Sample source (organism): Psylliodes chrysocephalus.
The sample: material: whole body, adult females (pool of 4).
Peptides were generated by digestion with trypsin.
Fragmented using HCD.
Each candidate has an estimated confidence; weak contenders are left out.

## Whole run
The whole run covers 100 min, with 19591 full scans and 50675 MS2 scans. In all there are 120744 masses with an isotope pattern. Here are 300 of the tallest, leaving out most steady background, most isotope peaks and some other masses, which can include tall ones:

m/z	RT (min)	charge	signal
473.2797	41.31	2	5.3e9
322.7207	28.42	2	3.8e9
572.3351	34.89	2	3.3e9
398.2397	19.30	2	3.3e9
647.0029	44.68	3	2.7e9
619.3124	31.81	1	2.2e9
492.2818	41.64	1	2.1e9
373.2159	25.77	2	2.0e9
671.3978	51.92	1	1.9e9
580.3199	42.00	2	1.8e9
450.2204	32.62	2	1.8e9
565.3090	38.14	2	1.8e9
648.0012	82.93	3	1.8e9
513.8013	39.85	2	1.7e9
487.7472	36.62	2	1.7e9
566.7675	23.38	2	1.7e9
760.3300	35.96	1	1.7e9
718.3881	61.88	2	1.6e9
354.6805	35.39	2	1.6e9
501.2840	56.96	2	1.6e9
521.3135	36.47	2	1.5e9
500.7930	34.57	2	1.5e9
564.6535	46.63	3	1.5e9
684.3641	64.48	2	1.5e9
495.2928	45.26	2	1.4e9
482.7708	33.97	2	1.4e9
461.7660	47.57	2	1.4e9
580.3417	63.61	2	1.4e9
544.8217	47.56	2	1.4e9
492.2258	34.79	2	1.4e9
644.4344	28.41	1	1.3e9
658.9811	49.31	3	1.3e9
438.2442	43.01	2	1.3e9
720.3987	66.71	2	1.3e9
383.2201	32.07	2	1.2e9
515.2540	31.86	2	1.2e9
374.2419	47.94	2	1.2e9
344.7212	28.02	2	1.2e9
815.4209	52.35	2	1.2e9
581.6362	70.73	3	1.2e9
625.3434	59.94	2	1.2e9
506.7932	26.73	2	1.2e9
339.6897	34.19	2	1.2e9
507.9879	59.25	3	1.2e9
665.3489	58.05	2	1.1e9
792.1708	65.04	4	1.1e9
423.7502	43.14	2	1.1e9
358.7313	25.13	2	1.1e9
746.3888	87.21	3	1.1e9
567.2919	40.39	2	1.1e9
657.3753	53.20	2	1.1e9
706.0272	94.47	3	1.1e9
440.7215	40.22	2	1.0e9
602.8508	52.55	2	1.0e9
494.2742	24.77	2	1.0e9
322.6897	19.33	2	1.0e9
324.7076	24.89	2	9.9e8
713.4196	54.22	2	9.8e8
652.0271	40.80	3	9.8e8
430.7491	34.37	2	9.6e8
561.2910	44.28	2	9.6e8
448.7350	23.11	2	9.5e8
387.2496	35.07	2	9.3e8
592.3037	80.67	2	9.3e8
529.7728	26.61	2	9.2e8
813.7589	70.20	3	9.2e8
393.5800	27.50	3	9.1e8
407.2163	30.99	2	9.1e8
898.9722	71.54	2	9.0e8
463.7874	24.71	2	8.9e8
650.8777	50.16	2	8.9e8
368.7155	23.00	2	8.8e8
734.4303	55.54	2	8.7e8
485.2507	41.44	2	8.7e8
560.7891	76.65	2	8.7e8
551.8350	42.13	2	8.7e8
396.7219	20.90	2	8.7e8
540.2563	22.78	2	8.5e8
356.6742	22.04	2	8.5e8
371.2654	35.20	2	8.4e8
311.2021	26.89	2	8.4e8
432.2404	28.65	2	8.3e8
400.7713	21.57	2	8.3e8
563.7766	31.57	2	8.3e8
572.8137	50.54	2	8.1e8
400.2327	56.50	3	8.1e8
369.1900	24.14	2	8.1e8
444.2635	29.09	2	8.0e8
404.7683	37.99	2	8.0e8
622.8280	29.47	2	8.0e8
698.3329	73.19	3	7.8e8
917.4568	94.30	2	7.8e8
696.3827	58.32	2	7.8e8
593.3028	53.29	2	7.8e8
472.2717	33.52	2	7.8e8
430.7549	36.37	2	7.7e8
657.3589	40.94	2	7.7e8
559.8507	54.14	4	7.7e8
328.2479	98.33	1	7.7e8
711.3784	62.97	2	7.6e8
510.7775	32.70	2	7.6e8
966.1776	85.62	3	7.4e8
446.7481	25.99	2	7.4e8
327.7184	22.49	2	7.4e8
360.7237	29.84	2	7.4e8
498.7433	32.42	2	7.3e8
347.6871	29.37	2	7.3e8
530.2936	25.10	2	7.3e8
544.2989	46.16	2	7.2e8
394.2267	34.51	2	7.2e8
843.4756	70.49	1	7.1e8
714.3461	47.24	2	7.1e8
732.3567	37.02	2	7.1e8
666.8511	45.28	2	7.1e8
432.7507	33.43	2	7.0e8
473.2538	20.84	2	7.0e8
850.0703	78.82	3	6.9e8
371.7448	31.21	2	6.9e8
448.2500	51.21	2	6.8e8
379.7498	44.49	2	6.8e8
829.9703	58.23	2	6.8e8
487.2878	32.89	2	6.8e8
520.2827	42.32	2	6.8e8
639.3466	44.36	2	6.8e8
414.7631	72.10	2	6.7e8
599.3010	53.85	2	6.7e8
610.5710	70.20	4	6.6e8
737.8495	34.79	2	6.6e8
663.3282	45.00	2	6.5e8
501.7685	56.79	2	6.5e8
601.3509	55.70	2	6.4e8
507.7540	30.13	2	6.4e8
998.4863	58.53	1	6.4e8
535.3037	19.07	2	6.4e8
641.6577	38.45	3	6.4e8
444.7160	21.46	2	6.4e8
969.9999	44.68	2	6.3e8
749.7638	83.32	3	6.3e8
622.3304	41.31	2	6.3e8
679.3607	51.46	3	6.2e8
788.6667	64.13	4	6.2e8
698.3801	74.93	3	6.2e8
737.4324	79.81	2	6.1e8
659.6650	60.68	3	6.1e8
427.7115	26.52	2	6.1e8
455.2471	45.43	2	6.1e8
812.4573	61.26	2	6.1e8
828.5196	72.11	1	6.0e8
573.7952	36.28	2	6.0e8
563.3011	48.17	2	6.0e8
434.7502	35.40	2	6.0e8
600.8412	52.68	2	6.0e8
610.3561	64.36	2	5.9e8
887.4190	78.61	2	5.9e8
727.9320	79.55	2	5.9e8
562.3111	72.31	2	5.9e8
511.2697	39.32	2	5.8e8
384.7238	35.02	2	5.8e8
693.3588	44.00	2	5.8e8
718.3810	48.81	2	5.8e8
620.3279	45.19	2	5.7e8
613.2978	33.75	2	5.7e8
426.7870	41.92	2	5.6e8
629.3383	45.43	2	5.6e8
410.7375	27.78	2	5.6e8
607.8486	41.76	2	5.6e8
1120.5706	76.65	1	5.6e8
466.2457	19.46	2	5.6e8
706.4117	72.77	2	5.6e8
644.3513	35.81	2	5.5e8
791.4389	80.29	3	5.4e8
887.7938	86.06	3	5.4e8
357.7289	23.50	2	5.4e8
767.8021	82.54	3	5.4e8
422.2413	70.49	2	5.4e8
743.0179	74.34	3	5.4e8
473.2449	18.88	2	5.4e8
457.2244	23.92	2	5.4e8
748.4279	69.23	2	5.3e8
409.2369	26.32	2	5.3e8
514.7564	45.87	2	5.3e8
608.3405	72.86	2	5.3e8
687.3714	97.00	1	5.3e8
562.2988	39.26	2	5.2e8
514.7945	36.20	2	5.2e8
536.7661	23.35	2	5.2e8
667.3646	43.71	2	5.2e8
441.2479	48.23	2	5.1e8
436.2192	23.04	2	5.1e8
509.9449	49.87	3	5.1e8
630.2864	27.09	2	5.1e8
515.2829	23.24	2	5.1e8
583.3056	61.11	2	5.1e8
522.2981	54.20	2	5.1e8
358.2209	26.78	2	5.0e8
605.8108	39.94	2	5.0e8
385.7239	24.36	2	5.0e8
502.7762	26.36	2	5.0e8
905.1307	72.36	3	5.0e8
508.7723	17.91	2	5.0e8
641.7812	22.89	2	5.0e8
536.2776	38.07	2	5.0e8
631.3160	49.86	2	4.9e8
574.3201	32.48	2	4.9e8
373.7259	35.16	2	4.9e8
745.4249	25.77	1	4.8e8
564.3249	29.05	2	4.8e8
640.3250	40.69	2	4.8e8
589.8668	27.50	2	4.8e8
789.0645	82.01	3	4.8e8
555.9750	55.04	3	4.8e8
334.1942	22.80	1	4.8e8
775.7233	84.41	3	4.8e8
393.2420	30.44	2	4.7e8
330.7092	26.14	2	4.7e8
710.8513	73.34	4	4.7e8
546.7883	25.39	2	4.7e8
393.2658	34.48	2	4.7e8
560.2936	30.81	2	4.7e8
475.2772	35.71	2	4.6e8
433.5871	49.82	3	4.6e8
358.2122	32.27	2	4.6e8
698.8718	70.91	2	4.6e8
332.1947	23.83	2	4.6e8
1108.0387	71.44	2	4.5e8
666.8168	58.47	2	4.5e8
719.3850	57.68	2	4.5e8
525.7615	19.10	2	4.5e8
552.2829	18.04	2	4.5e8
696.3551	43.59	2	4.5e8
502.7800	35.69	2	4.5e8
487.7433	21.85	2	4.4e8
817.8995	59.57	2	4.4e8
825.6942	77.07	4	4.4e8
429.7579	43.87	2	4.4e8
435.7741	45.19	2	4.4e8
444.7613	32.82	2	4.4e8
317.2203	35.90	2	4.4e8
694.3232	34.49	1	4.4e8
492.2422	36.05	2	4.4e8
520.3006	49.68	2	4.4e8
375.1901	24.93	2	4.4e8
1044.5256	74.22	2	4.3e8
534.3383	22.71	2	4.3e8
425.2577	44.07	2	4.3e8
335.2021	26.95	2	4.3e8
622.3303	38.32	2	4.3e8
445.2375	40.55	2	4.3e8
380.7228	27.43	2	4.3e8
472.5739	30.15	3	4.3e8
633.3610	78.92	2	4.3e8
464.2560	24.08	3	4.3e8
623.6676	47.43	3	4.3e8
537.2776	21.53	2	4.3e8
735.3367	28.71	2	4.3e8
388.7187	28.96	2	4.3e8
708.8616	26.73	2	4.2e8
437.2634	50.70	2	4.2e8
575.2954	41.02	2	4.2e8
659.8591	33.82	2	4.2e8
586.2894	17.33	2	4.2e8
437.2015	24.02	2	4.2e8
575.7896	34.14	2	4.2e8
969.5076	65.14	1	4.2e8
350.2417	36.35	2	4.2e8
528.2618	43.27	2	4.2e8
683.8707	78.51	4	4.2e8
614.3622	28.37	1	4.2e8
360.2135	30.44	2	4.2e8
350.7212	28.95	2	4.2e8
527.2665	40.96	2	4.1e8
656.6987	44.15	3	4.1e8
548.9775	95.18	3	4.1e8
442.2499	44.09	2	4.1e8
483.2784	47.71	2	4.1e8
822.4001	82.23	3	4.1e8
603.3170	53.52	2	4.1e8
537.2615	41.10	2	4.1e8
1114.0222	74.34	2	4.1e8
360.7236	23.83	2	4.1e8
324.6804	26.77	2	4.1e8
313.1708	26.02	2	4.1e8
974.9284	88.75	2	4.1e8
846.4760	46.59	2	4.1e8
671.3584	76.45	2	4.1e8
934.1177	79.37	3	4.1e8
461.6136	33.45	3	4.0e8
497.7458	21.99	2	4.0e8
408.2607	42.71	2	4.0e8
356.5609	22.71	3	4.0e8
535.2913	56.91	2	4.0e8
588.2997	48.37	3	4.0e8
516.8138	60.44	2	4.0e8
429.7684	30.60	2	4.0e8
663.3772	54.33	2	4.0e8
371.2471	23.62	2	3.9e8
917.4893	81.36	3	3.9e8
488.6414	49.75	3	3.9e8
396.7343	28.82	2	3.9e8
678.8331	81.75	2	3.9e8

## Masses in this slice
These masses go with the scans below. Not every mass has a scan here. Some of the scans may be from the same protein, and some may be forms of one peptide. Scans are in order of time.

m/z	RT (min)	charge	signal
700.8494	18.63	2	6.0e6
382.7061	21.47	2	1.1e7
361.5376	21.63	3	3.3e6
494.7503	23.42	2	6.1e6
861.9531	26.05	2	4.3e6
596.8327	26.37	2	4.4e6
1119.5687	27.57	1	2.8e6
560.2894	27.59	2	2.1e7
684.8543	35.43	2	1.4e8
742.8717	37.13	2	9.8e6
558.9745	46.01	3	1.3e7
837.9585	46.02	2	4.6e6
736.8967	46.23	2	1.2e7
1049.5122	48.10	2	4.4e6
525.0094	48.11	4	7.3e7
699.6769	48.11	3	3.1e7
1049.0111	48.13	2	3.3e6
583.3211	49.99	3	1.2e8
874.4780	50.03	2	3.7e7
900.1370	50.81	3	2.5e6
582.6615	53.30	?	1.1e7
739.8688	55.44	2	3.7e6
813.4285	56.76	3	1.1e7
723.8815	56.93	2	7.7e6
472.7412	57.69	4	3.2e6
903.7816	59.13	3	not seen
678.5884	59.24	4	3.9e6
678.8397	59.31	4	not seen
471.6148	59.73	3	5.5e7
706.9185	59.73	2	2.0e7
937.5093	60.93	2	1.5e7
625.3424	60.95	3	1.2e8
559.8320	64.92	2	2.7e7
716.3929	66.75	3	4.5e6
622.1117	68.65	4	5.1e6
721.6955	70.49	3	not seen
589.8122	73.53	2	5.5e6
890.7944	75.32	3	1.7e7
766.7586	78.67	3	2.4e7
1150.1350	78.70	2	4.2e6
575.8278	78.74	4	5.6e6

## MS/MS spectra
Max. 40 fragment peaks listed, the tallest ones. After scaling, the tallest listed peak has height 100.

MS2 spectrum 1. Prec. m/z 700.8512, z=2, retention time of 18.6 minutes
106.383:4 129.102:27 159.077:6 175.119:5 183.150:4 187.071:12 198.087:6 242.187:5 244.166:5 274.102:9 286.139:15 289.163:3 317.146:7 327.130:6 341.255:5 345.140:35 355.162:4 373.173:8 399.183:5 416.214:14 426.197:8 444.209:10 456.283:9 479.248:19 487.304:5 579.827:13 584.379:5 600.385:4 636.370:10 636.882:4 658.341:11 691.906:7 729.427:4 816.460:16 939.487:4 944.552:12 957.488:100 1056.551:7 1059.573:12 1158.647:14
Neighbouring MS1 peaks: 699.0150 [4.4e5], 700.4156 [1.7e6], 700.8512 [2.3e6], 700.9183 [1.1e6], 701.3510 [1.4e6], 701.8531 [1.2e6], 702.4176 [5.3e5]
Matched peaks: 244.17: y2+ | 658.34: y6+ | 957.49: y9+ | 479.25: y9++ | 1056.55: y10+ | 159.08: b2+ | 345.14: b4+ | 444.21: b5+ | 129.10: y1-H2O+ | 939.49: y9-H2O+ | 198.09: b3-H2O+ | 327.13: b4-H2O+ | 426.20: b5-H2O+ | 317.15: a4+ | 416.21: a5+ | 187.07: int(GE) | 274.10: int(SGE) | 286.14: int(GEV) | 373.17: int(SGEV)
Plausible peptides:
1. ASGEVPTTPTESPK (90%)

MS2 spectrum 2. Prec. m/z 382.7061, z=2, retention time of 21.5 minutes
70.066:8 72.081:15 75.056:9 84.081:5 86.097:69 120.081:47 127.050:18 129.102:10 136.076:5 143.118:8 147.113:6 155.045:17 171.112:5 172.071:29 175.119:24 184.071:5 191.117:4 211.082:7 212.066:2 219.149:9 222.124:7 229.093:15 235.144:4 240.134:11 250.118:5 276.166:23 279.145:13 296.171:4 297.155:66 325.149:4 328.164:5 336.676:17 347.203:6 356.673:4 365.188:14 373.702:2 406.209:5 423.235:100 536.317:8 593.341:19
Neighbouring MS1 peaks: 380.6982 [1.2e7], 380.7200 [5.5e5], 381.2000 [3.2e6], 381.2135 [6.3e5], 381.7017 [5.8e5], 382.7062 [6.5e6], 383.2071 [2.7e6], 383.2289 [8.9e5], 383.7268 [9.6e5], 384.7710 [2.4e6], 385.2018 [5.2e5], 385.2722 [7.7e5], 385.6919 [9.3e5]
Matched peaks: 175.12: y1+ | 276.17: y2+ | 423.24: y3+ | 536.32: y4+ | 593.34: y5+ | 172.07: b2+ | 229.09: b3+ | 406.21: y3-NH3+ | 155.05: b2-NH3+ | 211.08: b3-H2O+ | 212.07: b3-NH3+ | 325.15: b4-NH3+ | 373.70: parent-H2O++ | 143.12: int(GL-CO) | 171.11: int(GL) | 86.10: immonium L/I | 120.08: immonium F
Plausible peptides:
1. GNGLFTR (99%)

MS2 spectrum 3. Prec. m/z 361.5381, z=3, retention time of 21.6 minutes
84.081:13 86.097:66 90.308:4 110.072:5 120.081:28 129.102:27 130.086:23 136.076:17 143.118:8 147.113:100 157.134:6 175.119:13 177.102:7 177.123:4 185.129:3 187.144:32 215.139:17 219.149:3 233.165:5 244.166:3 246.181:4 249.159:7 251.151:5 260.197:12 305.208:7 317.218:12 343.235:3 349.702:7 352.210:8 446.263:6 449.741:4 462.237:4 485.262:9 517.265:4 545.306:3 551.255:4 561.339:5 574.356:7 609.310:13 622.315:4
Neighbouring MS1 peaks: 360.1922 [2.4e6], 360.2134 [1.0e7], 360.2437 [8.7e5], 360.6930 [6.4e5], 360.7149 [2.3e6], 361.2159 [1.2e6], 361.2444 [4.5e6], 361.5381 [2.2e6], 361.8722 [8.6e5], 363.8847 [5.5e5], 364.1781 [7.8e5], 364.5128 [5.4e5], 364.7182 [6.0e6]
Matched peaks: 147.11: y1+ | 260.20: y2+ | 561.34: y5+ | 349.70: y6++ | 449.74: y8++ | 485.26: y9++ | 185.13: b2+ | 129.10: y1-H2O+ | 130.09: y1-NH3+ | 157.13: a2+ | 84.08: immonium K-NH3 | 86.10: immonium L/I | 110.07: immonium H | 120.08: immonium F
Plausible peptides:
1. LAAEHGPFIK (99%)

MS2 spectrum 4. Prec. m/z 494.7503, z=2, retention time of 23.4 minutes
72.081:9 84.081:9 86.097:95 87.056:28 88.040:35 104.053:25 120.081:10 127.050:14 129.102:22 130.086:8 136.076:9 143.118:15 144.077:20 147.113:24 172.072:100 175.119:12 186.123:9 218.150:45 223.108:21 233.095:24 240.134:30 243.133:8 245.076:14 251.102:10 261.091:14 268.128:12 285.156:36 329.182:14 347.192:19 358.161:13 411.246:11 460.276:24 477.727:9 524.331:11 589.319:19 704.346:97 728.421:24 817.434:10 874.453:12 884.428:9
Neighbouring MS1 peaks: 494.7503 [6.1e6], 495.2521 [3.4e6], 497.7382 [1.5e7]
Matched peaks: 147.11: y1+ | 218.15: y2+ | 347.19: y3+ | 460.28: y4+ | 589.32: y5+ | 704.35: y6+ | 817.43: y7+ | 874.45: y8+ | 172.07: b2+ | 285.16: b3+ | 129.10: y1-H2O+ | 130.09: y1-NH3+ | 329.18: y3-H2O+ | 268.13: b3-NH3+ | 87.06: a1+ | 144.08: a2+ | 243.13: int(EL) | 245.08: int(DE) | 358.16: int(IDE) | 84.08: immonium K-NH3 | 86.10: immonium L/I | 88.04: immonium D
Plausible peptides:
1. NGIDELEAK (99%)

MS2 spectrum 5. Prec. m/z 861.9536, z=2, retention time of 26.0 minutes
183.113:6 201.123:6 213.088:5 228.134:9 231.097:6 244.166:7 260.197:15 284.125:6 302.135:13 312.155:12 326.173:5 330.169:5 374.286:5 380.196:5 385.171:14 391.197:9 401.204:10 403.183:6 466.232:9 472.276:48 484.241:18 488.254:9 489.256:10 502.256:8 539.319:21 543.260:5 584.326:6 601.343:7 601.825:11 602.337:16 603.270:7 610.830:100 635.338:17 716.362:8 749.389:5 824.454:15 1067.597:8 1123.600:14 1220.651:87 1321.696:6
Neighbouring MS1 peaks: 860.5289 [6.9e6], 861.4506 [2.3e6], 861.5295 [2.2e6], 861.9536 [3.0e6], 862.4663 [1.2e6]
Matched peaks: 244.17: y2+ | 539.32: y5+ | 824.45: y8+ | 1123.60: y11+ | 1220.65: y12+ | 610.83: y12++ | 1321.70: y13+ | 201.12: b2+ | 330.17: b3+ | 401.20: b4+ | 502.26: b5+ | 601.83: y12-H2O++ | 183.11: b2-H2O+ | 312.16: b3-H2O+ | 484.24: b5-H2O+ | 213.09: int(TE-H2O) | 231.10: int(TE) | 284.13: int(TEA-H2O) | 302.14: int(TEA) | 403.18: int(TEAT)
Plausible peptides:
1. VTEATPPTTPSTPPTPK at M+1 (99%)

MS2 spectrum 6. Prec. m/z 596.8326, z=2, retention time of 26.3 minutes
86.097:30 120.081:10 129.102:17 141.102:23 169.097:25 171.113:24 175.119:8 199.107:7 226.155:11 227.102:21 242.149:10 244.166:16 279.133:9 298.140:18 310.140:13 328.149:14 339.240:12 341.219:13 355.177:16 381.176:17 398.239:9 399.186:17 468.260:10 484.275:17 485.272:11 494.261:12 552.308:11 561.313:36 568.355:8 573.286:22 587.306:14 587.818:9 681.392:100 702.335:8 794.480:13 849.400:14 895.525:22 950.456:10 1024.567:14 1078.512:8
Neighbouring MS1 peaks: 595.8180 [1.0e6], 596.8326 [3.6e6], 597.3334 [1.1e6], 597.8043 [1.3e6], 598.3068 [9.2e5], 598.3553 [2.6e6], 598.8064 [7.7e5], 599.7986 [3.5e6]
Matched peaks: 244.17: y2+ | 341.22: y3+ | 398.24: y4+ | 485.27: y5+ | 681.39: y7+ | 794.48: y8+ | 895.53: y9+ | 1024.57: y10+ | 561.31: y11++ | 169.10: b2+ | 298.14: b3+ | 399.19: b4+ | 129.10: y1-H2O+ | 226.16: y2-H2O+ | 552.31: y11-H2O++ | 381.18: b4-H2O+ | 494.26: b5-H2O+ | 141.10: a2+ | 199.11: int(PE-CO) | 227.10: int(PE) | 310.14: int(PET-H2O) | 328.15: int(PET) | 86.10: immonium L/I
Plausible peptides:
1. APETIPVSGPPK (99%)

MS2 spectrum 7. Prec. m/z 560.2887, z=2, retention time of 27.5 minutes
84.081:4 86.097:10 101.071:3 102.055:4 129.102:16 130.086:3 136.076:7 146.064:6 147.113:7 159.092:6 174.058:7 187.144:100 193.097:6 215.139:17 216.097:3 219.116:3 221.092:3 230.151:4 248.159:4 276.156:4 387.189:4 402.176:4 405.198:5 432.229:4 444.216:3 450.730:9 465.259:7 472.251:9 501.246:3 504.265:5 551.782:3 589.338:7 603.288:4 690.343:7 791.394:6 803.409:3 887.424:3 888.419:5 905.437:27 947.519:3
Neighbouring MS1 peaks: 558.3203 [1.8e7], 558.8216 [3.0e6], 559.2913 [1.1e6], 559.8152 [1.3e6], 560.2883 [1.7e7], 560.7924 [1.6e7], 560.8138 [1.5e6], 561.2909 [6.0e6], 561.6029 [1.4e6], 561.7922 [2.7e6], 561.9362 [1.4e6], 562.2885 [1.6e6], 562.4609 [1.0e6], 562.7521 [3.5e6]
Matched peaks: 147.11: y1+ | 276.16: y2+ | 405.20: y3+ | 504.27: y4+ | 690.34: y5+ | 791.39: y6+ | 905.44: y7+ | 215.14: b2+ | 129.10: y1-H2O+ | 130.09: y1-NH3+ | 387.19: y3-H2O+ | 887.42: y7-H2O+ | 444.22: y7-H2O++ | 501.25: y8-NH3++ | 187.14: a2+ | 216.10: int(NT) | 402.18: int(NTW) | 84.08: immonium K-NH3 | 86.10: immonium L/I | 102.06: immonium E | 159.09: immonium W
Plausible peptides:
1. TINTWVEEK (99%)

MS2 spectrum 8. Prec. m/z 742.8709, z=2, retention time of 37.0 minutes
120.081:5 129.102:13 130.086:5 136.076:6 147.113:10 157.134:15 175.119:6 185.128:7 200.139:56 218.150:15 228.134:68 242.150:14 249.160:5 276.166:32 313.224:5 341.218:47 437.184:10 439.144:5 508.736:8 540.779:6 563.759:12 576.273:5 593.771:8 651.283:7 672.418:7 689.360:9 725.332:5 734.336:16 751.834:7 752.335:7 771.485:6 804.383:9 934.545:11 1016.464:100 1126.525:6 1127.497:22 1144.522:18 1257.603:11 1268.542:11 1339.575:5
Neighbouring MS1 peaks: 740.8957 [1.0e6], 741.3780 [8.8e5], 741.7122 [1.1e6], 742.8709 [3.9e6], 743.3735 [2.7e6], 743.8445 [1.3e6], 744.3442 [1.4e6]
Matched peaks: 175.12: y1+ | 276.17: y2+ | 576.27: y5+ | 689.36: y6+ | 804.38: y7+ | 1016.46: y9+ | 508.74: y9++ | 1144.52: y10+ | 1257.60: y11+ | 228.13: b2+ | 341.22: b3+ | 1127.50: y10-NH3+ | 563.76: y10-H2O++ | 200.14: a2+ | 313.22: a3+ | 242.15: int(IQ)
Plausible peptides:
1. NLIQPDDLNADTR (99%)
Another precursor seems to contribute: LYC[Carbamidomethyl]IYVAIGQKR (2+), giving 437.18: b3+ | 672.42: y6+ | 771.49: y7+ | 934.55: y8+

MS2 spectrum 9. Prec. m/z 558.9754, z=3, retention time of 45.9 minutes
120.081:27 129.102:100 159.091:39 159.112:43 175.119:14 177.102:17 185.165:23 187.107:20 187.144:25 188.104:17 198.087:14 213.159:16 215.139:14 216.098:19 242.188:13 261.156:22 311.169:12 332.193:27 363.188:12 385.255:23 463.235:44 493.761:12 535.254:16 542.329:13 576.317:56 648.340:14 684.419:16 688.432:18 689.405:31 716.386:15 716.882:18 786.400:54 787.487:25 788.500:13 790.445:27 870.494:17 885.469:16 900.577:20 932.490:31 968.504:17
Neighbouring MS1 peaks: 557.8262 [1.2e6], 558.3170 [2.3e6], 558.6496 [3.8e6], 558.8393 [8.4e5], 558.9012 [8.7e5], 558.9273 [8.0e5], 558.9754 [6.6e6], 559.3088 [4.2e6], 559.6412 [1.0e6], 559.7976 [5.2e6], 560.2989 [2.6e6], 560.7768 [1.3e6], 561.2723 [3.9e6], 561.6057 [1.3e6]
Matched peaks: 261.16: y2+ | 332.19: y3+ | 463.24: y4+ | 576.32: y5+ | 689.41: y6+ | 790.45: y7+ | 242.19: b2+ | 542.33: b5+ | 786.40: b7+ | 885.47: b8+ | 493.76: b9++ | 129.10: y1-H2O+ | 968.50: b9-H2O+
Plausible peptides:
1. KLNSVEDVTLLMANK (99%)

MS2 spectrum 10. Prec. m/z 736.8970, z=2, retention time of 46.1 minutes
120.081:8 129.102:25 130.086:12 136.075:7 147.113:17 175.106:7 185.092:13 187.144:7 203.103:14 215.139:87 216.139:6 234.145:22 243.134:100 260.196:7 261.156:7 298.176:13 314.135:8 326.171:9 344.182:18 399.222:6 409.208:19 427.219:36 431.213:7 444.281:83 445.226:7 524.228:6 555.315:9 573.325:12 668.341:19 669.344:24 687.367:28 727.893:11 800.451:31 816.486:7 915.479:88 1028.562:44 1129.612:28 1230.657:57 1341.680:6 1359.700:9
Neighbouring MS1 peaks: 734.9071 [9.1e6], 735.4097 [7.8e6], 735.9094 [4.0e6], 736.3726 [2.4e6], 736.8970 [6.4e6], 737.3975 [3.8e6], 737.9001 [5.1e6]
Matched peaks: 147.11: y1+ | 234.15: y2+ | 444.28: y4+ | 573.33: y5+ | 687.37: y6+ | 800.45: y7+ | 915.48: y8+ | 1028.56: y9+ | 1129.61: y10+ | 1230.66: y11+ | 1359.70: y12+ | 243.13: b2+ | 344.18: b3+ | 445.23: b4+ | 129.10: y1-H2O+ | 130.09: y1-NH3+ | 555.32: y5-H2O+ | 1341.68: y12-H2O+ | 326.17: b3-H2O+ | 427.22: b4-H2O+ | 215.14: a2+ | 727.89: parent-H2O++ | 185.09: int(TT-H2O) | 203.10: int(TT) | 298.18: int(PLS) | 431.21: int(TTID)
Plausible peptides:
1. IETTIDLNEPLSK (99%)

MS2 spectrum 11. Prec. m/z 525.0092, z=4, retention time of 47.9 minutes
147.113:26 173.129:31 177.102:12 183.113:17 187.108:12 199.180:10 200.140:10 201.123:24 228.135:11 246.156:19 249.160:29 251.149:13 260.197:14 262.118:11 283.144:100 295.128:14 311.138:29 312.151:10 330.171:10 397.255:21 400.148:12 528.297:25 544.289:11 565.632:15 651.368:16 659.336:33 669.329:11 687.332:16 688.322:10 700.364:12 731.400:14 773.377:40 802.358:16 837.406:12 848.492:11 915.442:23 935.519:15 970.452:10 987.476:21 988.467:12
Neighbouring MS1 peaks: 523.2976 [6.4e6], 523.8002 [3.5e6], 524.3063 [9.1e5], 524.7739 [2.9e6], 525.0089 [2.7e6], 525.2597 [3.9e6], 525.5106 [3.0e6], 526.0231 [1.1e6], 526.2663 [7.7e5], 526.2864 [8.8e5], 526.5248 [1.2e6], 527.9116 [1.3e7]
Matched peaks: 147.11: y1+ | 260.20: y2+ | 397.26: y3+ | 528.30: y4+ | 659.34: y5+ | 330.17: y5++ | 773.38: y6+ | 987.48: y8+ | 837.41: y14++ | 311.14: b2+ | 970.45: y8-NH3+ | 283.14: a2+ | 200.14: int(LN-CO) | 228.14: int(LN) | 251.15: int(HI) | 400.15: int(MMH)
Plausible peptides:
1. FYLNDKDTIDVNMMHIK (99%)

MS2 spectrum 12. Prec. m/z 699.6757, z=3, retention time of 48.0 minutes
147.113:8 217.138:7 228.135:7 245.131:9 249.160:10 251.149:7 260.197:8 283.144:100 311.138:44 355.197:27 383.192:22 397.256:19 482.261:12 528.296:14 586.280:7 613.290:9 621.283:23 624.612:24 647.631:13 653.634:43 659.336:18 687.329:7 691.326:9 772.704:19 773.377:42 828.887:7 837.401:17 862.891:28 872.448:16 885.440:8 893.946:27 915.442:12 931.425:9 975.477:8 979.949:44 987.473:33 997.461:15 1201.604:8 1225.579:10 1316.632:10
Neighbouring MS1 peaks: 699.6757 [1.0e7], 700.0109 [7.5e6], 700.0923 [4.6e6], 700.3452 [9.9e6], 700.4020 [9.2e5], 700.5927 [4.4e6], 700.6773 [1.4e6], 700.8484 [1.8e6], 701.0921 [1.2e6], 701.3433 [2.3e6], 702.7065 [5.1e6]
The same neutral mass as scan 11, at another charge and at about the same time. The peaks in common include scan 11's y1+, y2+, y3+, y4+, y5+, y6+, y8+ and y14++.
Matched peaks: 147.11: y1+ | 260.20: y2+ | 397.26: y3+ | 528.30: y4+ | 659.34: y5+ | 773.38: y6+ | 872.45: y7+ | 987.47: y8+ | 1201.60: y10+ | 1316.63: y11+ | 837.40: y14++ | 893.95: y15++ | 975.48: y16++ | 311.14: b2+ | 997.46: b8+ | 1225.58: b10+ | 613.29: b10++ | 828.89: y14-NH3++ | 283.14: a2+ | 228.14: int(LN) | 251.15: int(HI)
Plausible peptides:
1. FYLNDKDTIDVNMMHIK (99%)

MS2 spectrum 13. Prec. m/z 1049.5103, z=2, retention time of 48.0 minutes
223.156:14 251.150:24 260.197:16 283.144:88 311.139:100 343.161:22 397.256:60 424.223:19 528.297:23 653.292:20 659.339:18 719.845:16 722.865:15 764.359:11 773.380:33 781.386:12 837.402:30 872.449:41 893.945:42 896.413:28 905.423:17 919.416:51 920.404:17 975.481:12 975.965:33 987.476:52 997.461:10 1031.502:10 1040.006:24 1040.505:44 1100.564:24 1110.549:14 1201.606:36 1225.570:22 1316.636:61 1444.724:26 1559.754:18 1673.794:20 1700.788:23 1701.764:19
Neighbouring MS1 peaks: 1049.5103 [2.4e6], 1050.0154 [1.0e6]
Matched peaks: 260.20: y2+ | 397.26: y3+ | 528.30: y4+ | 659.34: y5+ | 773.38: y6+ | 872.45: y7+ | 987.48: y8+ | 1100.56: y9+ | 1201.61: y10+ | 1316.64: y11+ | 1444.72: y12+ | 722.87: y12++ | 1559.75: y13+ | 1673.79: y14+ | 837.40: y14++ | 893.95: y15++ | 975.48: y16++ | 311.14: b2+ | 424.22: b3+ | 653.29: b5+ | 781.39: b6+ | 896.41: b7+ | 997.46: b8+ | 1110.55: b9+ | 1225.57: b10+ | 719.85: b12++ | 919.42: b15++ | 975.97: b16++ | 764.36: b6-NH3+ | 283.14: a2+ | 1040.01: parent-H2O++ | 1040.51: parent-NH3++ | 223.16: int(HI-CO) | 251.15: int(HI) | 343.16: int(LND)
Plausible peptides:
1. FYLNDKDTIDVNMMHIK at M+1 (99%)

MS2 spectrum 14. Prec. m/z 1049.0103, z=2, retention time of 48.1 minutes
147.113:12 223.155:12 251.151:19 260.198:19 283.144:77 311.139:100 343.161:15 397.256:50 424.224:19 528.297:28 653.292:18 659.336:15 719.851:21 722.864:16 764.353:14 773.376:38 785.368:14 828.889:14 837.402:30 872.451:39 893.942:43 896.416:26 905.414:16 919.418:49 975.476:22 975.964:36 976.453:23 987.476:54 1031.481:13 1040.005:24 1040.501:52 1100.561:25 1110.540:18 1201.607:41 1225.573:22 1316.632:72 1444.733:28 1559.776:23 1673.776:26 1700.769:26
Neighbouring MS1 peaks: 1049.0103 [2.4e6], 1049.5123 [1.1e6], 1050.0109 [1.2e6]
The same neutral mass as scan 12, in a different charge state and at about the same time. The peaks in common include that scan's y6+, y7+, y8+, y10+, y11+, y14++, y15++ and y16++.
Matched peaks: 147.11: y1+ | 260.20: y2+ | 397.26: y3+ | 528.30: y4+ | 659.34: y5+ | 773.38: y6+ | 872.45: y7+ | 987.48: y8+ | 1100.56: y9+ | 1201.61: y10+ | 1316.63: y11+ | 1444.73: y12+ | 722.86: y12++ | 837.40: y14++ | 893.94: y15++ | 975.48: y16++ | 311.14: b2+ | 424.22: b3+ | 653.29: b5+ | 896.42: b7+ | 1110.54: b9+ | 1225.57: b10+ | 719.85: b12++ | 785.37: b13++ | 1700.77: b14+ | 919.42: b15++ | 975.96: b16++ | 828.89: y14-NH3++ | 283.14: a2+ | 1040.01: parent-H2O++ | 1040.50: parent-NH3++ | 223.16: int(HI-CO) | 251.15: int(HI) | 343.16: int(LND)
Plausible peptides:
1. FYLNDKDTIDVNMMHIK (99%)

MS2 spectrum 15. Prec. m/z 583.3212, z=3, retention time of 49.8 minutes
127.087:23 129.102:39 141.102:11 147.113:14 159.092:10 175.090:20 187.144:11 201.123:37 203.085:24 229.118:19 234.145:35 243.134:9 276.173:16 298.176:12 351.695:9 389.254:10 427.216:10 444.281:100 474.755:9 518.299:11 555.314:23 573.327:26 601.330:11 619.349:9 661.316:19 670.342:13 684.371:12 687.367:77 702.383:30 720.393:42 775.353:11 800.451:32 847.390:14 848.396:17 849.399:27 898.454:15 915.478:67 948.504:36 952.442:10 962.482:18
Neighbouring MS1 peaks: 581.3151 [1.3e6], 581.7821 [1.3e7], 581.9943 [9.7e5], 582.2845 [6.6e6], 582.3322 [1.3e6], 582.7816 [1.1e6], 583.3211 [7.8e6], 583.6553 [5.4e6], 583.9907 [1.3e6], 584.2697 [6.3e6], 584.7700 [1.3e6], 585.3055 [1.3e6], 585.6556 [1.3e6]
Against scan 10, this peptide measures about 275.16 Da heavier. Recurring here: that scan's y1+, y2+, y4+, y5+, y6+, y7+ and y8+. Shifted by that mass: scan 10's b2+ to 518.30 (b4+ here), b3+ to 619.35 (b5+ here), b4+ to 720.39 (b6+ here).
Matched peaks: 147.11: y1+ | 234.15: y2+ | 444.28: y4+ | 573.33: y5+ | 687.37: y6+ | 800.45: y7+ | 915.48: y8+ | 276.17: b2+ | 389.25: b3+ | 518.30: b4+ | 619.35: b5+ | 720.39: b6+ | 948.50: b8+ | 474.76: b8++ | 129.10: y1-H2O+ | 555.31: y5-H2O+ | 670.34: y6-NH3+ | 898.45: y8-NH3+ | 601.33: b5-H2O+ | 702.38: b6-H2O+ | 351.70: b6-H2O++ | 201.12: int(LS) | 229.12: int(ID) | 243.13: int(IE) | 298.18: int(PLS) | 427.22: int(EPLS)
Plausible peptides:
1. FKIETTIDLNEPLSK (99%)

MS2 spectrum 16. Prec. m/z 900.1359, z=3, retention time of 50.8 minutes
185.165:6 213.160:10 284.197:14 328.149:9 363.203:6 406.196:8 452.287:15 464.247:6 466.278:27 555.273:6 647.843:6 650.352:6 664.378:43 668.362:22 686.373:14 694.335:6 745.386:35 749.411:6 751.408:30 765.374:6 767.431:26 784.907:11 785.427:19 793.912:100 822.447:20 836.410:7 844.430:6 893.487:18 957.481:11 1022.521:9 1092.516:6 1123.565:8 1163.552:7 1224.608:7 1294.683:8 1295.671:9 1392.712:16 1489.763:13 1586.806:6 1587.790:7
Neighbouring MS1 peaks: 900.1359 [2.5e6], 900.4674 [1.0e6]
Matched peaks: 466.28: y4+ | 664.38: y6+ | 751.41: y7+ | 822.45: y8+ | 893.49: y9+ | 1022.52: y10+ | 1123.57: y11+ | 1224.61: y12+ | 1295.67: y13+ | 1392.71: y14+ | 1489.76: y15+ | 745.39: y15++ | 1586.81: y16+ | 793.91: y16++ | 844.43: y17++ | 957.48: y19++ | 213.16: b2+ | 284.20: b3+ | 686.37: b7+ | 784.91: y16-H2O++ | 668.36: b7-H2O+ | 767.43: b8-H2O+ | 185.17: a2+ | 328.15: int(PET) | 363.20: int(PPPA) | 464.25: int(PPPAT)
Plausible peptides:
1. VLAVDTSVPETPPPATTEAASPTPPPR (99%)

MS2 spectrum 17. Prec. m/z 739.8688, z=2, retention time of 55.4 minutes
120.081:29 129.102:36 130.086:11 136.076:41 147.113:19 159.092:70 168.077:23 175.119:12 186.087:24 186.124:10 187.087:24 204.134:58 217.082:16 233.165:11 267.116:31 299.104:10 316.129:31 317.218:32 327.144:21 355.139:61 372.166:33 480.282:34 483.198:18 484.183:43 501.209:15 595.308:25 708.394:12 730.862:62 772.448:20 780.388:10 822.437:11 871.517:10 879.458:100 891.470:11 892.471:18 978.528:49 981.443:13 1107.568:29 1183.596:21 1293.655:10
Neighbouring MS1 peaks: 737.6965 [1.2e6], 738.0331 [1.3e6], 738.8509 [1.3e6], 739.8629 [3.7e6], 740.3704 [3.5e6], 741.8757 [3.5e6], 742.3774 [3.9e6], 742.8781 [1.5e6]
Matched peaks: 147.11: y1+ | 204.13: y2+ | 317.22: y3+ | 480.28: y4+ | 595.31: y5+ | 708.39: y6+ | 822.44: y7+ | 879.46: y8+ | 978.53: y9+ | 1107.57: y10+ | 1293.66: y11+ | 186.09: b2+ | 372.17: b3+ | 501.21: b4+ | 129.10: y1-H2O+ | 130.09: y1-NH3+ | 186.12: y2-H2O+ | 168.08: b2-H2O+ | 355.14: b3-NH3+ | 483.20: b4-H2O+ | 484.18: b4-NH3+ | 981.44: b9-H2O+ | 730.86: parent-H2O++ | 316.13: int(WE) | 136.08: immonium Y | 159.09: immonium W
Plausible peptides:
1. QGWEVGNIDYLGK (99%)

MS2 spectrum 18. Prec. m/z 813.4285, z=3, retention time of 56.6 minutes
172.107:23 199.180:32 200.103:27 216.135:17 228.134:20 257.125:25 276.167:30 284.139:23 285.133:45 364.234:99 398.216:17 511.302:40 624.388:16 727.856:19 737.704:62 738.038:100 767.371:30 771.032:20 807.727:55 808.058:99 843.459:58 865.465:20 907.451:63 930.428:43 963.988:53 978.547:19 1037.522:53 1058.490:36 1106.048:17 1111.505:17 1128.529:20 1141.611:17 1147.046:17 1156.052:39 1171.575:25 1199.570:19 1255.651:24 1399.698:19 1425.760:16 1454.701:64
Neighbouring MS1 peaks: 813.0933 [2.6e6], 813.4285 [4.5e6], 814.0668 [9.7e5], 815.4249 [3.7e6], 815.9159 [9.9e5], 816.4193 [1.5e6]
Matched peaks: 276.17: y2+ | 767.37: y6+ | 930.43: y7+ | 1058.49: y8+ | 1171.58: y9+ | 1454.70: y11+ | 727.86: y11++ | 907.45: y15++ | 963.99: y16++ | 1037.52: y17++ | 1106.05: y18++ | 737.70: y18+++ | 364.23: b3+ | 511.30: b4+ | 624.39: b5+ | 199.18: a2+ | 216.14: int(SK) | 284.14: int(PW) | 285.13: int(HF) | 398.22: int(IHF) | 738.04: y18+++ iso1
Plausible peptides:
1. IIHFIGSSKPWLQYFNTETR at M+1 (99%)

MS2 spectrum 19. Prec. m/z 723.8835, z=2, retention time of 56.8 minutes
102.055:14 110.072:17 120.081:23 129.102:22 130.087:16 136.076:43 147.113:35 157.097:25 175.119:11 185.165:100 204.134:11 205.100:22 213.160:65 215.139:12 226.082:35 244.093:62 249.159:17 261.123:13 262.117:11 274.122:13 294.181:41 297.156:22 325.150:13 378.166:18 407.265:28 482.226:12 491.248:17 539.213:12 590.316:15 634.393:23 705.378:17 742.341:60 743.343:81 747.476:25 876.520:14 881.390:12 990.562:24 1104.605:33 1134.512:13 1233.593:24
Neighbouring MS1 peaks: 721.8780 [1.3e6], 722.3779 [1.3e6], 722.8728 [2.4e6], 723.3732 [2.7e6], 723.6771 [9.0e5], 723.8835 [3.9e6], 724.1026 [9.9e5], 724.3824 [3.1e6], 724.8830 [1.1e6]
Matched peaks: 147.11: y1+ | 294.18: y2+ | 407.27: y3+ | 634.39: y5+ | 747.48: y6+ | 876.52: y7+ | 990.56: y8+ | 1104.61: y9+ | 244.09: b2+ | 129.10: y1-H2O+ | 130.09: y1-NH3+ | 226.08: b2-H2O+ | 325.15: b3-H2O+ | 102.06: a1+ | 120.08: immonium F
Plausible peptides:
1. ENVNNEINILFK (99%)

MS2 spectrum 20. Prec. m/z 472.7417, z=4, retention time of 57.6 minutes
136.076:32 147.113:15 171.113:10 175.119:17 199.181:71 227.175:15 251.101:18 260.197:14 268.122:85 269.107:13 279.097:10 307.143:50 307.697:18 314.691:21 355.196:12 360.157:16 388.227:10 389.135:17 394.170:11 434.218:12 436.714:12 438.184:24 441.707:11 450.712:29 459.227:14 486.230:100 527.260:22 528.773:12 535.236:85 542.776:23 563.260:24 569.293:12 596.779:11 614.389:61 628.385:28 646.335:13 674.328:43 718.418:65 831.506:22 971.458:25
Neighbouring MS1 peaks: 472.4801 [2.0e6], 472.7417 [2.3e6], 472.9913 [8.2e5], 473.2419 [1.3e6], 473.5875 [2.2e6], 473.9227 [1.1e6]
Matched peaks: 147.11: y1+ | 307.14: y2+ | 438.18: y3+ | 535.24: y4+ | 268.12: y4++ | 269.11: b2+ | 394.17: b6++ | 450.71: b7++ | 971.46: b8+ | 486.23: b8++ | 542.78: b9++ | 441.71: b7-H2O++ | 171.11: int(LG) | 199.18: int(LL-CO) | 227.18: int(LL)
Plausible peptides:
1. MHFFHSLALLGVPMC[Carbamidomethyl]K (99%)

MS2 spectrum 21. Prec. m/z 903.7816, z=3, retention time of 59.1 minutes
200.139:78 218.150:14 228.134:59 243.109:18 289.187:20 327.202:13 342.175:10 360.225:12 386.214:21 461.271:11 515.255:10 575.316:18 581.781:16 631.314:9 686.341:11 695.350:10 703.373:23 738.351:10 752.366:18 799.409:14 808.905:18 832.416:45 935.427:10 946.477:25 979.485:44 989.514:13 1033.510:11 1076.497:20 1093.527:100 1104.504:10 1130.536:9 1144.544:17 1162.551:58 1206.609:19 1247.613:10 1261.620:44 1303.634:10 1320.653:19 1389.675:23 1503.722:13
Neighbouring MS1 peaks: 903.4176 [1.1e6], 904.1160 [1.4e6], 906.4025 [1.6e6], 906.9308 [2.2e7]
Matched peaks: 218.15: y2+ | 289.19: y3+ | 360.23: y4+ | 461.27: y5+ | 575.32: y6+ | 703.37: y7+ | 832.42: y8+ | 979.49: y9+ | 1093.53: y10+ | 1206.61: y11+ | 1320.65: y12+ | 228.13: b2+ | 327.20: b3+ | 799.41: b7+ | 946.48: b8+ | 1033.51: b9+ | 1162.55: b10+ | 581.78: b10++ | 1261.62: b11+ | 631.31: b11++ | 1389.68: b12+ | 695.35: b12++ | 1503.72: b13+ | 752.37: b13++ | 808.91: b14++ | 686.34: y7-NH3+ | 1076.50: y10-NH3+ | 1303.63: y12-NH3+ | 1144.54: b10-H2O+ | 200.14: a2+ | 243.11: int(QN) | 342.18: int(VQN)
Plausible peptides:
1. NIVTSHFFSEVQNINFEQNTAAAK (99%)

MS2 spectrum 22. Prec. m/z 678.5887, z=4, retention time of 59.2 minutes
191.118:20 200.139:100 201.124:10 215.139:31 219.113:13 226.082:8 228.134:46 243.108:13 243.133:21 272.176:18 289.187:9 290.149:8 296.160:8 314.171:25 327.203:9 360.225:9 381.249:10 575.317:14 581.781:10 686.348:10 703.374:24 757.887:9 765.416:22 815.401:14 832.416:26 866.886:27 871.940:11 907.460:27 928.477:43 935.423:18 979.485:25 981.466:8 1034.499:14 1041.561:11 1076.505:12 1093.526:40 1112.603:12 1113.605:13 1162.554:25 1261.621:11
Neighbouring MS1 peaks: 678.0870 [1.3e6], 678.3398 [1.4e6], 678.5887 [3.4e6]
Matched peaks: 289.19: y3+ | 360.23: y4+ | 575.32: y6+ | 703.37: y7+ | 832.42: y8+ | 979.49: y9+ | 1093.53: y10+ | 228.13: b2+ | 327.20: b3+ | 1162.55: b10+ | 581.78: b10++ | 1261.62: b11+ | 201.12: y2-NH3+ | 686.35: y7-NH3+ | 1076.51: y10-NH3+ | 928.48: b8-H2O+ | 200.14: a2+ | 243.11: int(QN)
Plausible peptides:
1. NIVTSHFFSEVQNINFEQNTAAAK at M+2 (90%)

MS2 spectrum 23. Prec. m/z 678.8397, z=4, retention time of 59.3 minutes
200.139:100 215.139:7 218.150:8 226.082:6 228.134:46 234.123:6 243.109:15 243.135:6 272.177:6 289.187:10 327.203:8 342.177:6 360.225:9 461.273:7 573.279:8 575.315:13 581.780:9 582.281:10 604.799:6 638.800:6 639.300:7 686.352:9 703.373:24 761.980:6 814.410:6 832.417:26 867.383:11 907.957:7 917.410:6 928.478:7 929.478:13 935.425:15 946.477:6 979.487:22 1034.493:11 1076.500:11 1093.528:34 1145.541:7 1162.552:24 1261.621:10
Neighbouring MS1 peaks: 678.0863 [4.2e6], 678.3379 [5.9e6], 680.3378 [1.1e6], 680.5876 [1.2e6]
Matched peaks: 218.15: y2+ | 289.19: y3+ | 360.23: y4+ | 461.27: y5+ | 575.32: y6+ | 703.37: y7+ | 832.42: y8+ | 979.49: y9+ | 1093.53: y10+ | 228.13: b2+ | 327.20: b3+ | 946.48: b8+ | 1162.55: b10+ | 581.78: b10++ | 1261.62: b11+ | 686.35: y7-NH3+ | 814.41: y8-H2O+ | 1076.50: y10-NH3+ | 200.14: a2+ | 243.11: int(QN) | 342.18: int(VQN) | 582.28: b10++ iso1
Plausible peptides:
1. NIVTSHFFSEVQNINFEQNTAAAK at M+3 (98%)

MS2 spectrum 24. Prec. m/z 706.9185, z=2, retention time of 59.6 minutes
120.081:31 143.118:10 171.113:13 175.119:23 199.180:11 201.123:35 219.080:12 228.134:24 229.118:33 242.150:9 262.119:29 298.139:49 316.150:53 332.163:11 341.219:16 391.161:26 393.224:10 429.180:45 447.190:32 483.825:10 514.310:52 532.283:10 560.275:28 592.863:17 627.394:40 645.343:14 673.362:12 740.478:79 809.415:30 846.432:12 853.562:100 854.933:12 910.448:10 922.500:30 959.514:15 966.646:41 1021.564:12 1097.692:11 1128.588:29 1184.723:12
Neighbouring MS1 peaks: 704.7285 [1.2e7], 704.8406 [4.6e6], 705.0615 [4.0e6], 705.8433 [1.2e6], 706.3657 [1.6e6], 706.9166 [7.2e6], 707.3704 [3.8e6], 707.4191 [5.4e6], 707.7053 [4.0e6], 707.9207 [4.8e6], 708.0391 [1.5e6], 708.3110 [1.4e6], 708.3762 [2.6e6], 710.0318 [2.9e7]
Matched peaks: 175.12: y1+ | 514.31: y4+ | 627.39: y5+ | 740.48: y6+ | 853.56: y7+ | 966.65: y8+ | 483.83: y8++ | 1097.69: y9+ | 1184.72: y10+ | 592.86: y10++ | 229.12: b2+ | 316.15: b3+ | 447.19: b4+ | 560.28: b5+ | 673.36: b6+ | 298.14: b3-H2O+ | 429.18: b4-H2O+ | 201.12: a2+ | 532.28: a5+ | 219.08: int(SM) | 332.16: int(LSM)
Plausible peptides:
1. DLSMIIILPNKR (99%)

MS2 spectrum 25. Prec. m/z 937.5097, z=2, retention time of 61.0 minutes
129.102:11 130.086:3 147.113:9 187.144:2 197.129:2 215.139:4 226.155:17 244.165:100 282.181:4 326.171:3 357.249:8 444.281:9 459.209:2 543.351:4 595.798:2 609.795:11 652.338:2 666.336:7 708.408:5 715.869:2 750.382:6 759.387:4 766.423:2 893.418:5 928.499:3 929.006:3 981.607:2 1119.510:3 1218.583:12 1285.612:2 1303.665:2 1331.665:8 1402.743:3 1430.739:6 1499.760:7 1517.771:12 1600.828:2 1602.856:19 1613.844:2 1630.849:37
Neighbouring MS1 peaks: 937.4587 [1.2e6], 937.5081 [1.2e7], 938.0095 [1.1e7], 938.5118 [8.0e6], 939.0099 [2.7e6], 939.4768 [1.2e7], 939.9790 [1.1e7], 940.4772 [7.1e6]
Matched peaks: 147.11: y1+ | 244.17: y2+ | 357.25: y3+ | 444.28: y4+ | 543.35: y5+ | 981.61: y9+ | 708.41: y12++ | 215.14: b2+ | 459.21: b4+ | 893.42: b7+ | 1119.51: b9+ | 1218.58: b10+ | 609.80: b10++ | 1331.67: b11+ | 666.34: b11++ | 1430.74: b12+ | 715.87: b12++ | 1517.77: b13+ | 759.39: b13++ | 1630.85: b14+ | 129.10: y1-H2O+ | 130.09: y1-NH3+ | 226.16: y2-H2O+ | 197.13: b2-H2O+ | 326.17: b3-H2O+ | 1499.76: b13-H2O+ | 750.38: b13-H2O++ | 187.14: a2+ | 1303.67: a11+ | 1402.74: a12+ | 1602.86: a14+ | 928.50: parent-H2O++ | 929.01: parent-H2O++ iso1
Plausible peptides:
1. ITEDMFRPEVIVSLPK (99%)

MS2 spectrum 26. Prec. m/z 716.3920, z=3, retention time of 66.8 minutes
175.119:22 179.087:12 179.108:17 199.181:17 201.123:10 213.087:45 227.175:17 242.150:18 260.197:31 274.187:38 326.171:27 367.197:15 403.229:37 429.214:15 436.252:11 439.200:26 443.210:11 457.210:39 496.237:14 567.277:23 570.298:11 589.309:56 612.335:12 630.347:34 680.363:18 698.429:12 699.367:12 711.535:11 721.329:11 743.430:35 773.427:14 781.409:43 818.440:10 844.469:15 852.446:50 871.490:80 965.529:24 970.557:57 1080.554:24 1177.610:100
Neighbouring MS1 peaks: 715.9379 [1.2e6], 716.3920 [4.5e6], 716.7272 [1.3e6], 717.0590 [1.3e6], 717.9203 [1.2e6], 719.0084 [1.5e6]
Matched peaks: 367.20: y3+ | 496.24: y4+ | 567.28: y5+ | 680.36: y6+ | 781.41: y7+ | 852.45: y8+ | 965.53: y9+ | 1080.55: y10+ | 1177.61: y11+ | 589.31: y11++ | 630.35: b6+ | 743.43: b7+ | 871.49: b8+ | 436.25: b8++ | 970.56: b9+ | 612.34: b6-H2O+ | 213.09: int(PD) | 242.15: int(LQ) | 326.17: int(PDI)
Plausible peptides:
1. KALTDTLQVPDIATLAEGYK (99%)

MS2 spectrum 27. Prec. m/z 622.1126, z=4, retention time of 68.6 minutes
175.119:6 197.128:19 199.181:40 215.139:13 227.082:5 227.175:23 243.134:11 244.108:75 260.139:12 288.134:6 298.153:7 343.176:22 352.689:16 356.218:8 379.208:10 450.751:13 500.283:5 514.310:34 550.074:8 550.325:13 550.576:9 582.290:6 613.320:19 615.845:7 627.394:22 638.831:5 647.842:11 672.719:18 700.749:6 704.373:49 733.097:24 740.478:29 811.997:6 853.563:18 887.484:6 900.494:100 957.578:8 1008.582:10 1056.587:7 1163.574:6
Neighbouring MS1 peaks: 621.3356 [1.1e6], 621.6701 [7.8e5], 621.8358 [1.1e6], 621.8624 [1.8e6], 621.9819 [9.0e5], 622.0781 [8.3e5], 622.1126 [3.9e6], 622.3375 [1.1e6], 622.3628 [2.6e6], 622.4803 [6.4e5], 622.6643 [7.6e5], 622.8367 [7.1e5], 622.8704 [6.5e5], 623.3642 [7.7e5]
Matched peaks: 175.12: y1+ | 514.31: y4+ | 627.39: y5+ | 740.48: y6+ | 853.56: y7+ | 672.72: y17+++ | 227.18: b2+ | 356.22: b3+ | 199.18: a2+
Plausible peptides:
1. LLELPYTNKDLSMIIILPNKR at M+1 (90%)

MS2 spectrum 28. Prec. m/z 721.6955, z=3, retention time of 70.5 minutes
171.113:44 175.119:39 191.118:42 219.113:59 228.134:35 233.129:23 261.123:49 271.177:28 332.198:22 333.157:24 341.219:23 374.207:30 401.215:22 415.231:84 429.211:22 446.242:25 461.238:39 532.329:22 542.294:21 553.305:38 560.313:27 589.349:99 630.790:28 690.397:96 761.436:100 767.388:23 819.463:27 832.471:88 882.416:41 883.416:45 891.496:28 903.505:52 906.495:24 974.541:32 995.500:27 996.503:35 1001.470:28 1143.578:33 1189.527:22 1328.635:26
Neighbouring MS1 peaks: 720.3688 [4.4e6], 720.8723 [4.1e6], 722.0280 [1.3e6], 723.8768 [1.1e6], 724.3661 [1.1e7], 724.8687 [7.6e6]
Matched peaks: 175.12: y1+ | 532.33: y4+ | 589.35: y5+ | 690.40: y6+ | 761.44: y7+ | 832.47: y8+ | 903.51: y9+ | 974.54: y10+ | 219.11: b2+ | 332.20: b3+ | 461.24: b4+ | 560.31: b5+ | 1189.53: b11+ | 271.18: y2-NH3+ | 542.29: b5-H2O+ | 191.12: a2+
Plausible peptides:
1. AFIEVNEEGAEAAAATGMLIR (99%)

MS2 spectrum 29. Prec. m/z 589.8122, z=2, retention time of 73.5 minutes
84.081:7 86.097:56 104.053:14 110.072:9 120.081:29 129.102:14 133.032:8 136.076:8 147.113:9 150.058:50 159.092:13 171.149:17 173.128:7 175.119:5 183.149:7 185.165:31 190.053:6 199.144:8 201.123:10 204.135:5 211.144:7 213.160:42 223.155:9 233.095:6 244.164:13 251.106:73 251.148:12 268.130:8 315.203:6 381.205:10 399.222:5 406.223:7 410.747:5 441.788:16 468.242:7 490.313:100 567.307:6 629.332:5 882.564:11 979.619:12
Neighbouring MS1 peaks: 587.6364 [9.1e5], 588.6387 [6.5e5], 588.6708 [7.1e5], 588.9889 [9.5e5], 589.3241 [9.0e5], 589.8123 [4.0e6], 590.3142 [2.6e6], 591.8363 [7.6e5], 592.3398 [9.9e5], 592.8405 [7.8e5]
Matched peaks: 150.06: y1+ | 251.11: y2+ | 213.16: b2+ | 629.33: b6+ | 233.10: y2-H2O+ | 185.17: a2+ | 173.13: int(SI-CO) | 201.12: int(SI) | 399.22: int(PTSI) | 86.10: immonium L/I | 104.05: immonium M
Plausible peptides:
1. IVMPTSISVTM (80%)
2. anything else (20%)

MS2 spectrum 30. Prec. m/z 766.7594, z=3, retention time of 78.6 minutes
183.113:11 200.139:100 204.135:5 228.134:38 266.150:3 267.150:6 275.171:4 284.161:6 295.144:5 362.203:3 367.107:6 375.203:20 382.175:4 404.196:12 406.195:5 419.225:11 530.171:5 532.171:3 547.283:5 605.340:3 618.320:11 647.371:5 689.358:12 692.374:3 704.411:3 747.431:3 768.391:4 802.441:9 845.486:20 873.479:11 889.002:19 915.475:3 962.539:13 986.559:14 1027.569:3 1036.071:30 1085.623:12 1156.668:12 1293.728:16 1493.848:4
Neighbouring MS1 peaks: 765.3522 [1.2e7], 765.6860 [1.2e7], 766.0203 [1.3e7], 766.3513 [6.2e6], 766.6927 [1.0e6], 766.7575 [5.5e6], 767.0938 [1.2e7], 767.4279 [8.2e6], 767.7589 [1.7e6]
Matched peaks: 204.14: y2+ | 275.17: y3+ | 362.20: y4+ | 419.23: y5+ | 547.28: y6+ | 618.32: y7+ | 689.36: y8+ | 802.44: y9+ | 873.48: y10+ | 986.56: y11+ | 1085.62: y12+ | 1156.67: y13+ | 1293.73: y14+ | 647.37: y14++ | 1493.85: y16+ | 747.43: y16++ | 845.49: y18++ | 889.00: y19++ | 962.54: y20++ | 1036.07: y21++ | 228.13: b2+ | 375.20: b3+ | 200.14: a2+ | 266.15: int(SPV-H2O) | 267.15: int(FF-CO) | 284.16: int(SPV) | 295.14: int(FF) | 382.18: int(FFS) | 605.34: int(PVSIHA)
Plausible peptides:
1. NIFFSPVSIHAVLALAAQGSAGK (99%)

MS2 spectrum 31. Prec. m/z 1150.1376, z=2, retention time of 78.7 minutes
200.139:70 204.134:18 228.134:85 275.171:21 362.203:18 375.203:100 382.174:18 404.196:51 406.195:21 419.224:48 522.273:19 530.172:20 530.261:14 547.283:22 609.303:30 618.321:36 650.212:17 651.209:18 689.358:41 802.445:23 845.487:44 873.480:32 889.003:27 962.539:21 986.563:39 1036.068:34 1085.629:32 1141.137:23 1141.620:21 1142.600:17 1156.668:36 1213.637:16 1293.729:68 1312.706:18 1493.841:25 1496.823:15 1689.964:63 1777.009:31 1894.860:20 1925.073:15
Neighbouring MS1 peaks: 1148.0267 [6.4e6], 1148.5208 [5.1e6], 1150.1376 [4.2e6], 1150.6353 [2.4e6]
Matched peaks: 204.13: y2+ | 275.17: y3+ | 362.20: y4+ | 419.22: y5+ | 547.28: y6+ | 618.32: y7+ | 689.36: y8+ | 802.45: y9+ | 873.48: y10+ | 986.56: y11+ | 1085.63: y12+ | 1156.67: y13+ | 1293.73: y14+ | 1493.84: y16+ | 1689.96: y18+ | 845.49: y18++ | 1777.01: y19+ | 889.00: y19++ | 962.54: y20++ | 1036.07: y21++ | 228.13: b2+ | 375.20: b3+ | 522.27: b4+ | 609.30: b5+ | 1142.60: b10+ | 1213.64: b11+ | 1312.71: b12+ | 1496.82: b14+ | 530.26: y6-NH3+ | 200.14: a2+ | 382.17: int(FFS)
Plausible peptides:
1. NIFFSPVSIHAVLALAAQGSAGK at M+1 (99%)

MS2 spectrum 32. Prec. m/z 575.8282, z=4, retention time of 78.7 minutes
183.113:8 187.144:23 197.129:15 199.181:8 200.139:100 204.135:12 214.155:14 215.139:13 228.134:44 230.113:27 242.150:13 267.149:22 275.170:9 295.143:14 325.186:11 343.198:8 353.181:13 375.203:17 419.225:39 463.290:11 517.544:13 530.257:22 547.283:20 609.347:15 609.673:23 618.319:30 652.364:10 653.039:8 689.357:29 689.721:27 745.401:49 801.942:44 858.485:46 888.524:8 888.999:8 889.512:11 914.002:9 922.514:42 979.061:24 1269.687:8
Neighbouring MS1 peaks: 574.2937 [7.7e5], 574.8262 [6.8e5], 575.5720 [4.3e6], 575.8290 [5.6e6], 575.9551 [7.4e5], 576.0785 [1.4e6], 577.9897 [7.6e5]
Matched peaks: 204.14: y2+ | 275.17: y3+ | 419.23: y5+ | 547.28: y6+ | 618.32: y7+ | 689.36: y8+ | 889.00: y19++ | 228.13: b2+ | 375.20: b3+ | 530.26: y6-NH3+ | 200.14: a2+
Plausible peptides:
1. NIFFSPVSIHAVLALAAQGSAGK at M+2 (90%)
2. ITQIQLIWERLTQMLKER at M+1 (5%)

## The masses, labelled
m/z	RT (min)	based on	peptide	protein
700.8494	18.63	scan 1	ASGEVPTTPTESPK	Glycogenin (A0A9P0CGW5)
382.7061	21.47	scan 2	GNGLFTR	Serpin domain-containing protein (A0A9P0D215)
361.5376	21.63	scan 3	LAAEHGPFIK	Transmembrane protein 256 homolog (A0A9P0CHF2)
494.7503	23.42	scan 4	NGIDELEAK	Serpin domain-containing protein (A0A9P0D215)
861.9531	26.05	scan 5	VTEATPPTTPSTPPTPK at M+1	Glycogenin (A0A9P0CGW5)
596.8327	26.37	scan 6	APETIPVSGPPK	Glycogenin (A0A9P0CGW5)
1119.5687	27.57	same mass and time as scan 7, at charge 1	TINTWVEEK	Serpin domain-containing protein (A0A9P0D215)
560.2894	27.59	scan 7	TINTWVEEK	Serpin domain-containing protein (A0A9P0D215)
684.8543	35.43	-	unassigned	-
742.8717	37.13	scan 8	NLIQPDDLNADTR	Serpin domain-containing protein (A0A9P0D215)
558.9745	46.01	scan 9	KLNSVEDVTLLMANK	Serpin domain-containing protein (A0A9P0D215)
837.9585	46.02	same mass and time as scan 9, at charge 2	KLNSVEDVTLLMANK	Serpin domain-containing protein (A0A9P0D215)
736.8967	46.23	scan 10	IETTIDLNEPLSK	Serpin domain-containing protein (A0A9P0D215)
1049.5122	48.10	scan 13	FYLNDKDTIDVNMMHIK at M+1	Serpin domain-containing protein (A0A9P0D215)
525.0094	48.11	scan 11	FYLNDKDTIDVNMMHIK	Serpin domain-containing protein (A0A9P0D215)
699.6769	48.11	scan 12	FYLNDKDTIDVNMMHIK	Serpin domain-containing protein (A0A9P0D215)
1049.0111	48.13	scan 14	FYLNDKDTIDVNMMHIK	Serpin domain-containing protein (A0A9P0D215)
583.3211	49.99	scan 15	FKIETTIDLNEPLSK	Serpin domain-containing protein (A0A9P0D215)
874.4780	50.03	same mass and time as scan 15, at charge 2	FKIETTIDLNEPLSK	Serpin domain-containing protein (A0A9P0D215)
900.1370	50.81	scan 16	VLAVDTSVPETPPPATTEAASPTPPPR	Glycogenin (A0A9P0CGW5)
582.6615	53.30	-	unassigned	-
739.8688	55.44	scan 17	QGWEVGNIDYLGK	Glycogenin (A0A9P0CGW5)
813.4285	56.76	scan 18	IIHFIGSSKPWLQYFNTETR at M+1	Glycogenin (A0A9P0CGW5)
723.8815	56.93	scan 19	ENVNNEINILFK	Serpin domain-containing protein (A0A9P0D215)
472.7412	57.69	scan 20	MHFFHSLALLGVPMC[Carbamidomethyl]K	Transmembrane protein 256 homolog (A0A9P0CHF2)
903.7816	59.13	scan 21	NIVTSHFFSEVQNINFEQNTAAAK	Serpin domain-containing protein (A0A9P0D215)
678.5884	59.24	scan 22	NIVTSHFFSEVQNINFEQNTAAAK at M+2	Serpin domain-containing protein (A0A9P0D215)
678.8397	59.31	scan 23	NIVTSHFFSEVQNINFEQNTAAAK at M+3	Serpin domain-containing protein (A0A9P0D215)
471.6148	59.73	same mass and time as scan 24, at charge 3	DLSMIIILPNKR	Serpin domain-containing protein (A0A9P0D215)
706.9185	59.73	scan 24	DLSMIIILPNKR	Serpin domain-containing protein (A0A9P0D215)
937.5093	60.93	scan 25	ITEDMFRPEVIVSLPK	Serpin domain-containing protein (A0A9P0D215)
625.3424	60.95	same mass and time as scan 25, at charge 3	ITEDMFRPEVIVSLPK	Serpin domain-containing protein (A0A9P0D215)
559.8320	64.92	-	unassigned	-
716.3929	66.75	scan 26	KALTDTLQVPDIATLAEGYK	Serpin domain-containing protein (A0A9P0D215)
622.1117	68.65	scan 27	LLELPYTNKDLSMIIILPNKR at M+1	Serpin domain-containing protein (A0A9P0D215)
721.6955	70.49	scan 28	AFIEVNEEGAEAAAATGMLIR	Serpin domain-containing protein (A0A9P0D215)
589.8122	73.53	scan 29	IVMPTSISVTM (uncertain)	Serpin domain-containing protein (A0A9P0D215), if the peptide is right
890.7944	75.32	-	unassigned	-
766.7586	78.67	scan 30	NIFFSPVSIHAVLALAAQGSAGK	Serpin domain-containing protein (A0A9P0D215)
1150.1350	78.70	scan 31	NIFFSPVSIHAVLALAAQGSAGK at M+1	Serpin domain-containing protein (A0A9P0D215)
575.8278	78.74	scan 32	NIFFSPVSIHAVLALAAQGSAGK at M+2	Serpin domain-containing protein (A0A9P0D215)

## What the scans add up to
- Scans 1, 5, 6, 16, 17 and 18: 6 peptides of Glycogenin (PSYICH_LOCUS4187, A0A9P0CGW5). These scans cover residues 58-77, 450-462, 520-531, 879-892 and 912-955 of its 969 residues.
- Scans 2, 4, 7, 8, 9, 10, 11, 12, 13, 14, 15, 19, 21, 22, 23, 24, 25, 26, 27, 28, 30, 31 and 32: 16 peptides of Serpin domain-containing protein (PSYICH_LOCUS9422, A0A9P0D215). These scans cover residues 73-79, 92-114, 117-136, 141-155, 170-202, 209-221, 248-264, 279-308, 317-347, 379-399 and 425-436 of its 449 residues. Scan 29 may belong here too.
- Scans 3 and 20: 2 peptides of Transmembrane protein 256 homolog (PSYICH_LOCUS3408, A0A9P0CHF2). These scans cover residues 49-58 and 97-112 of its 163 residues.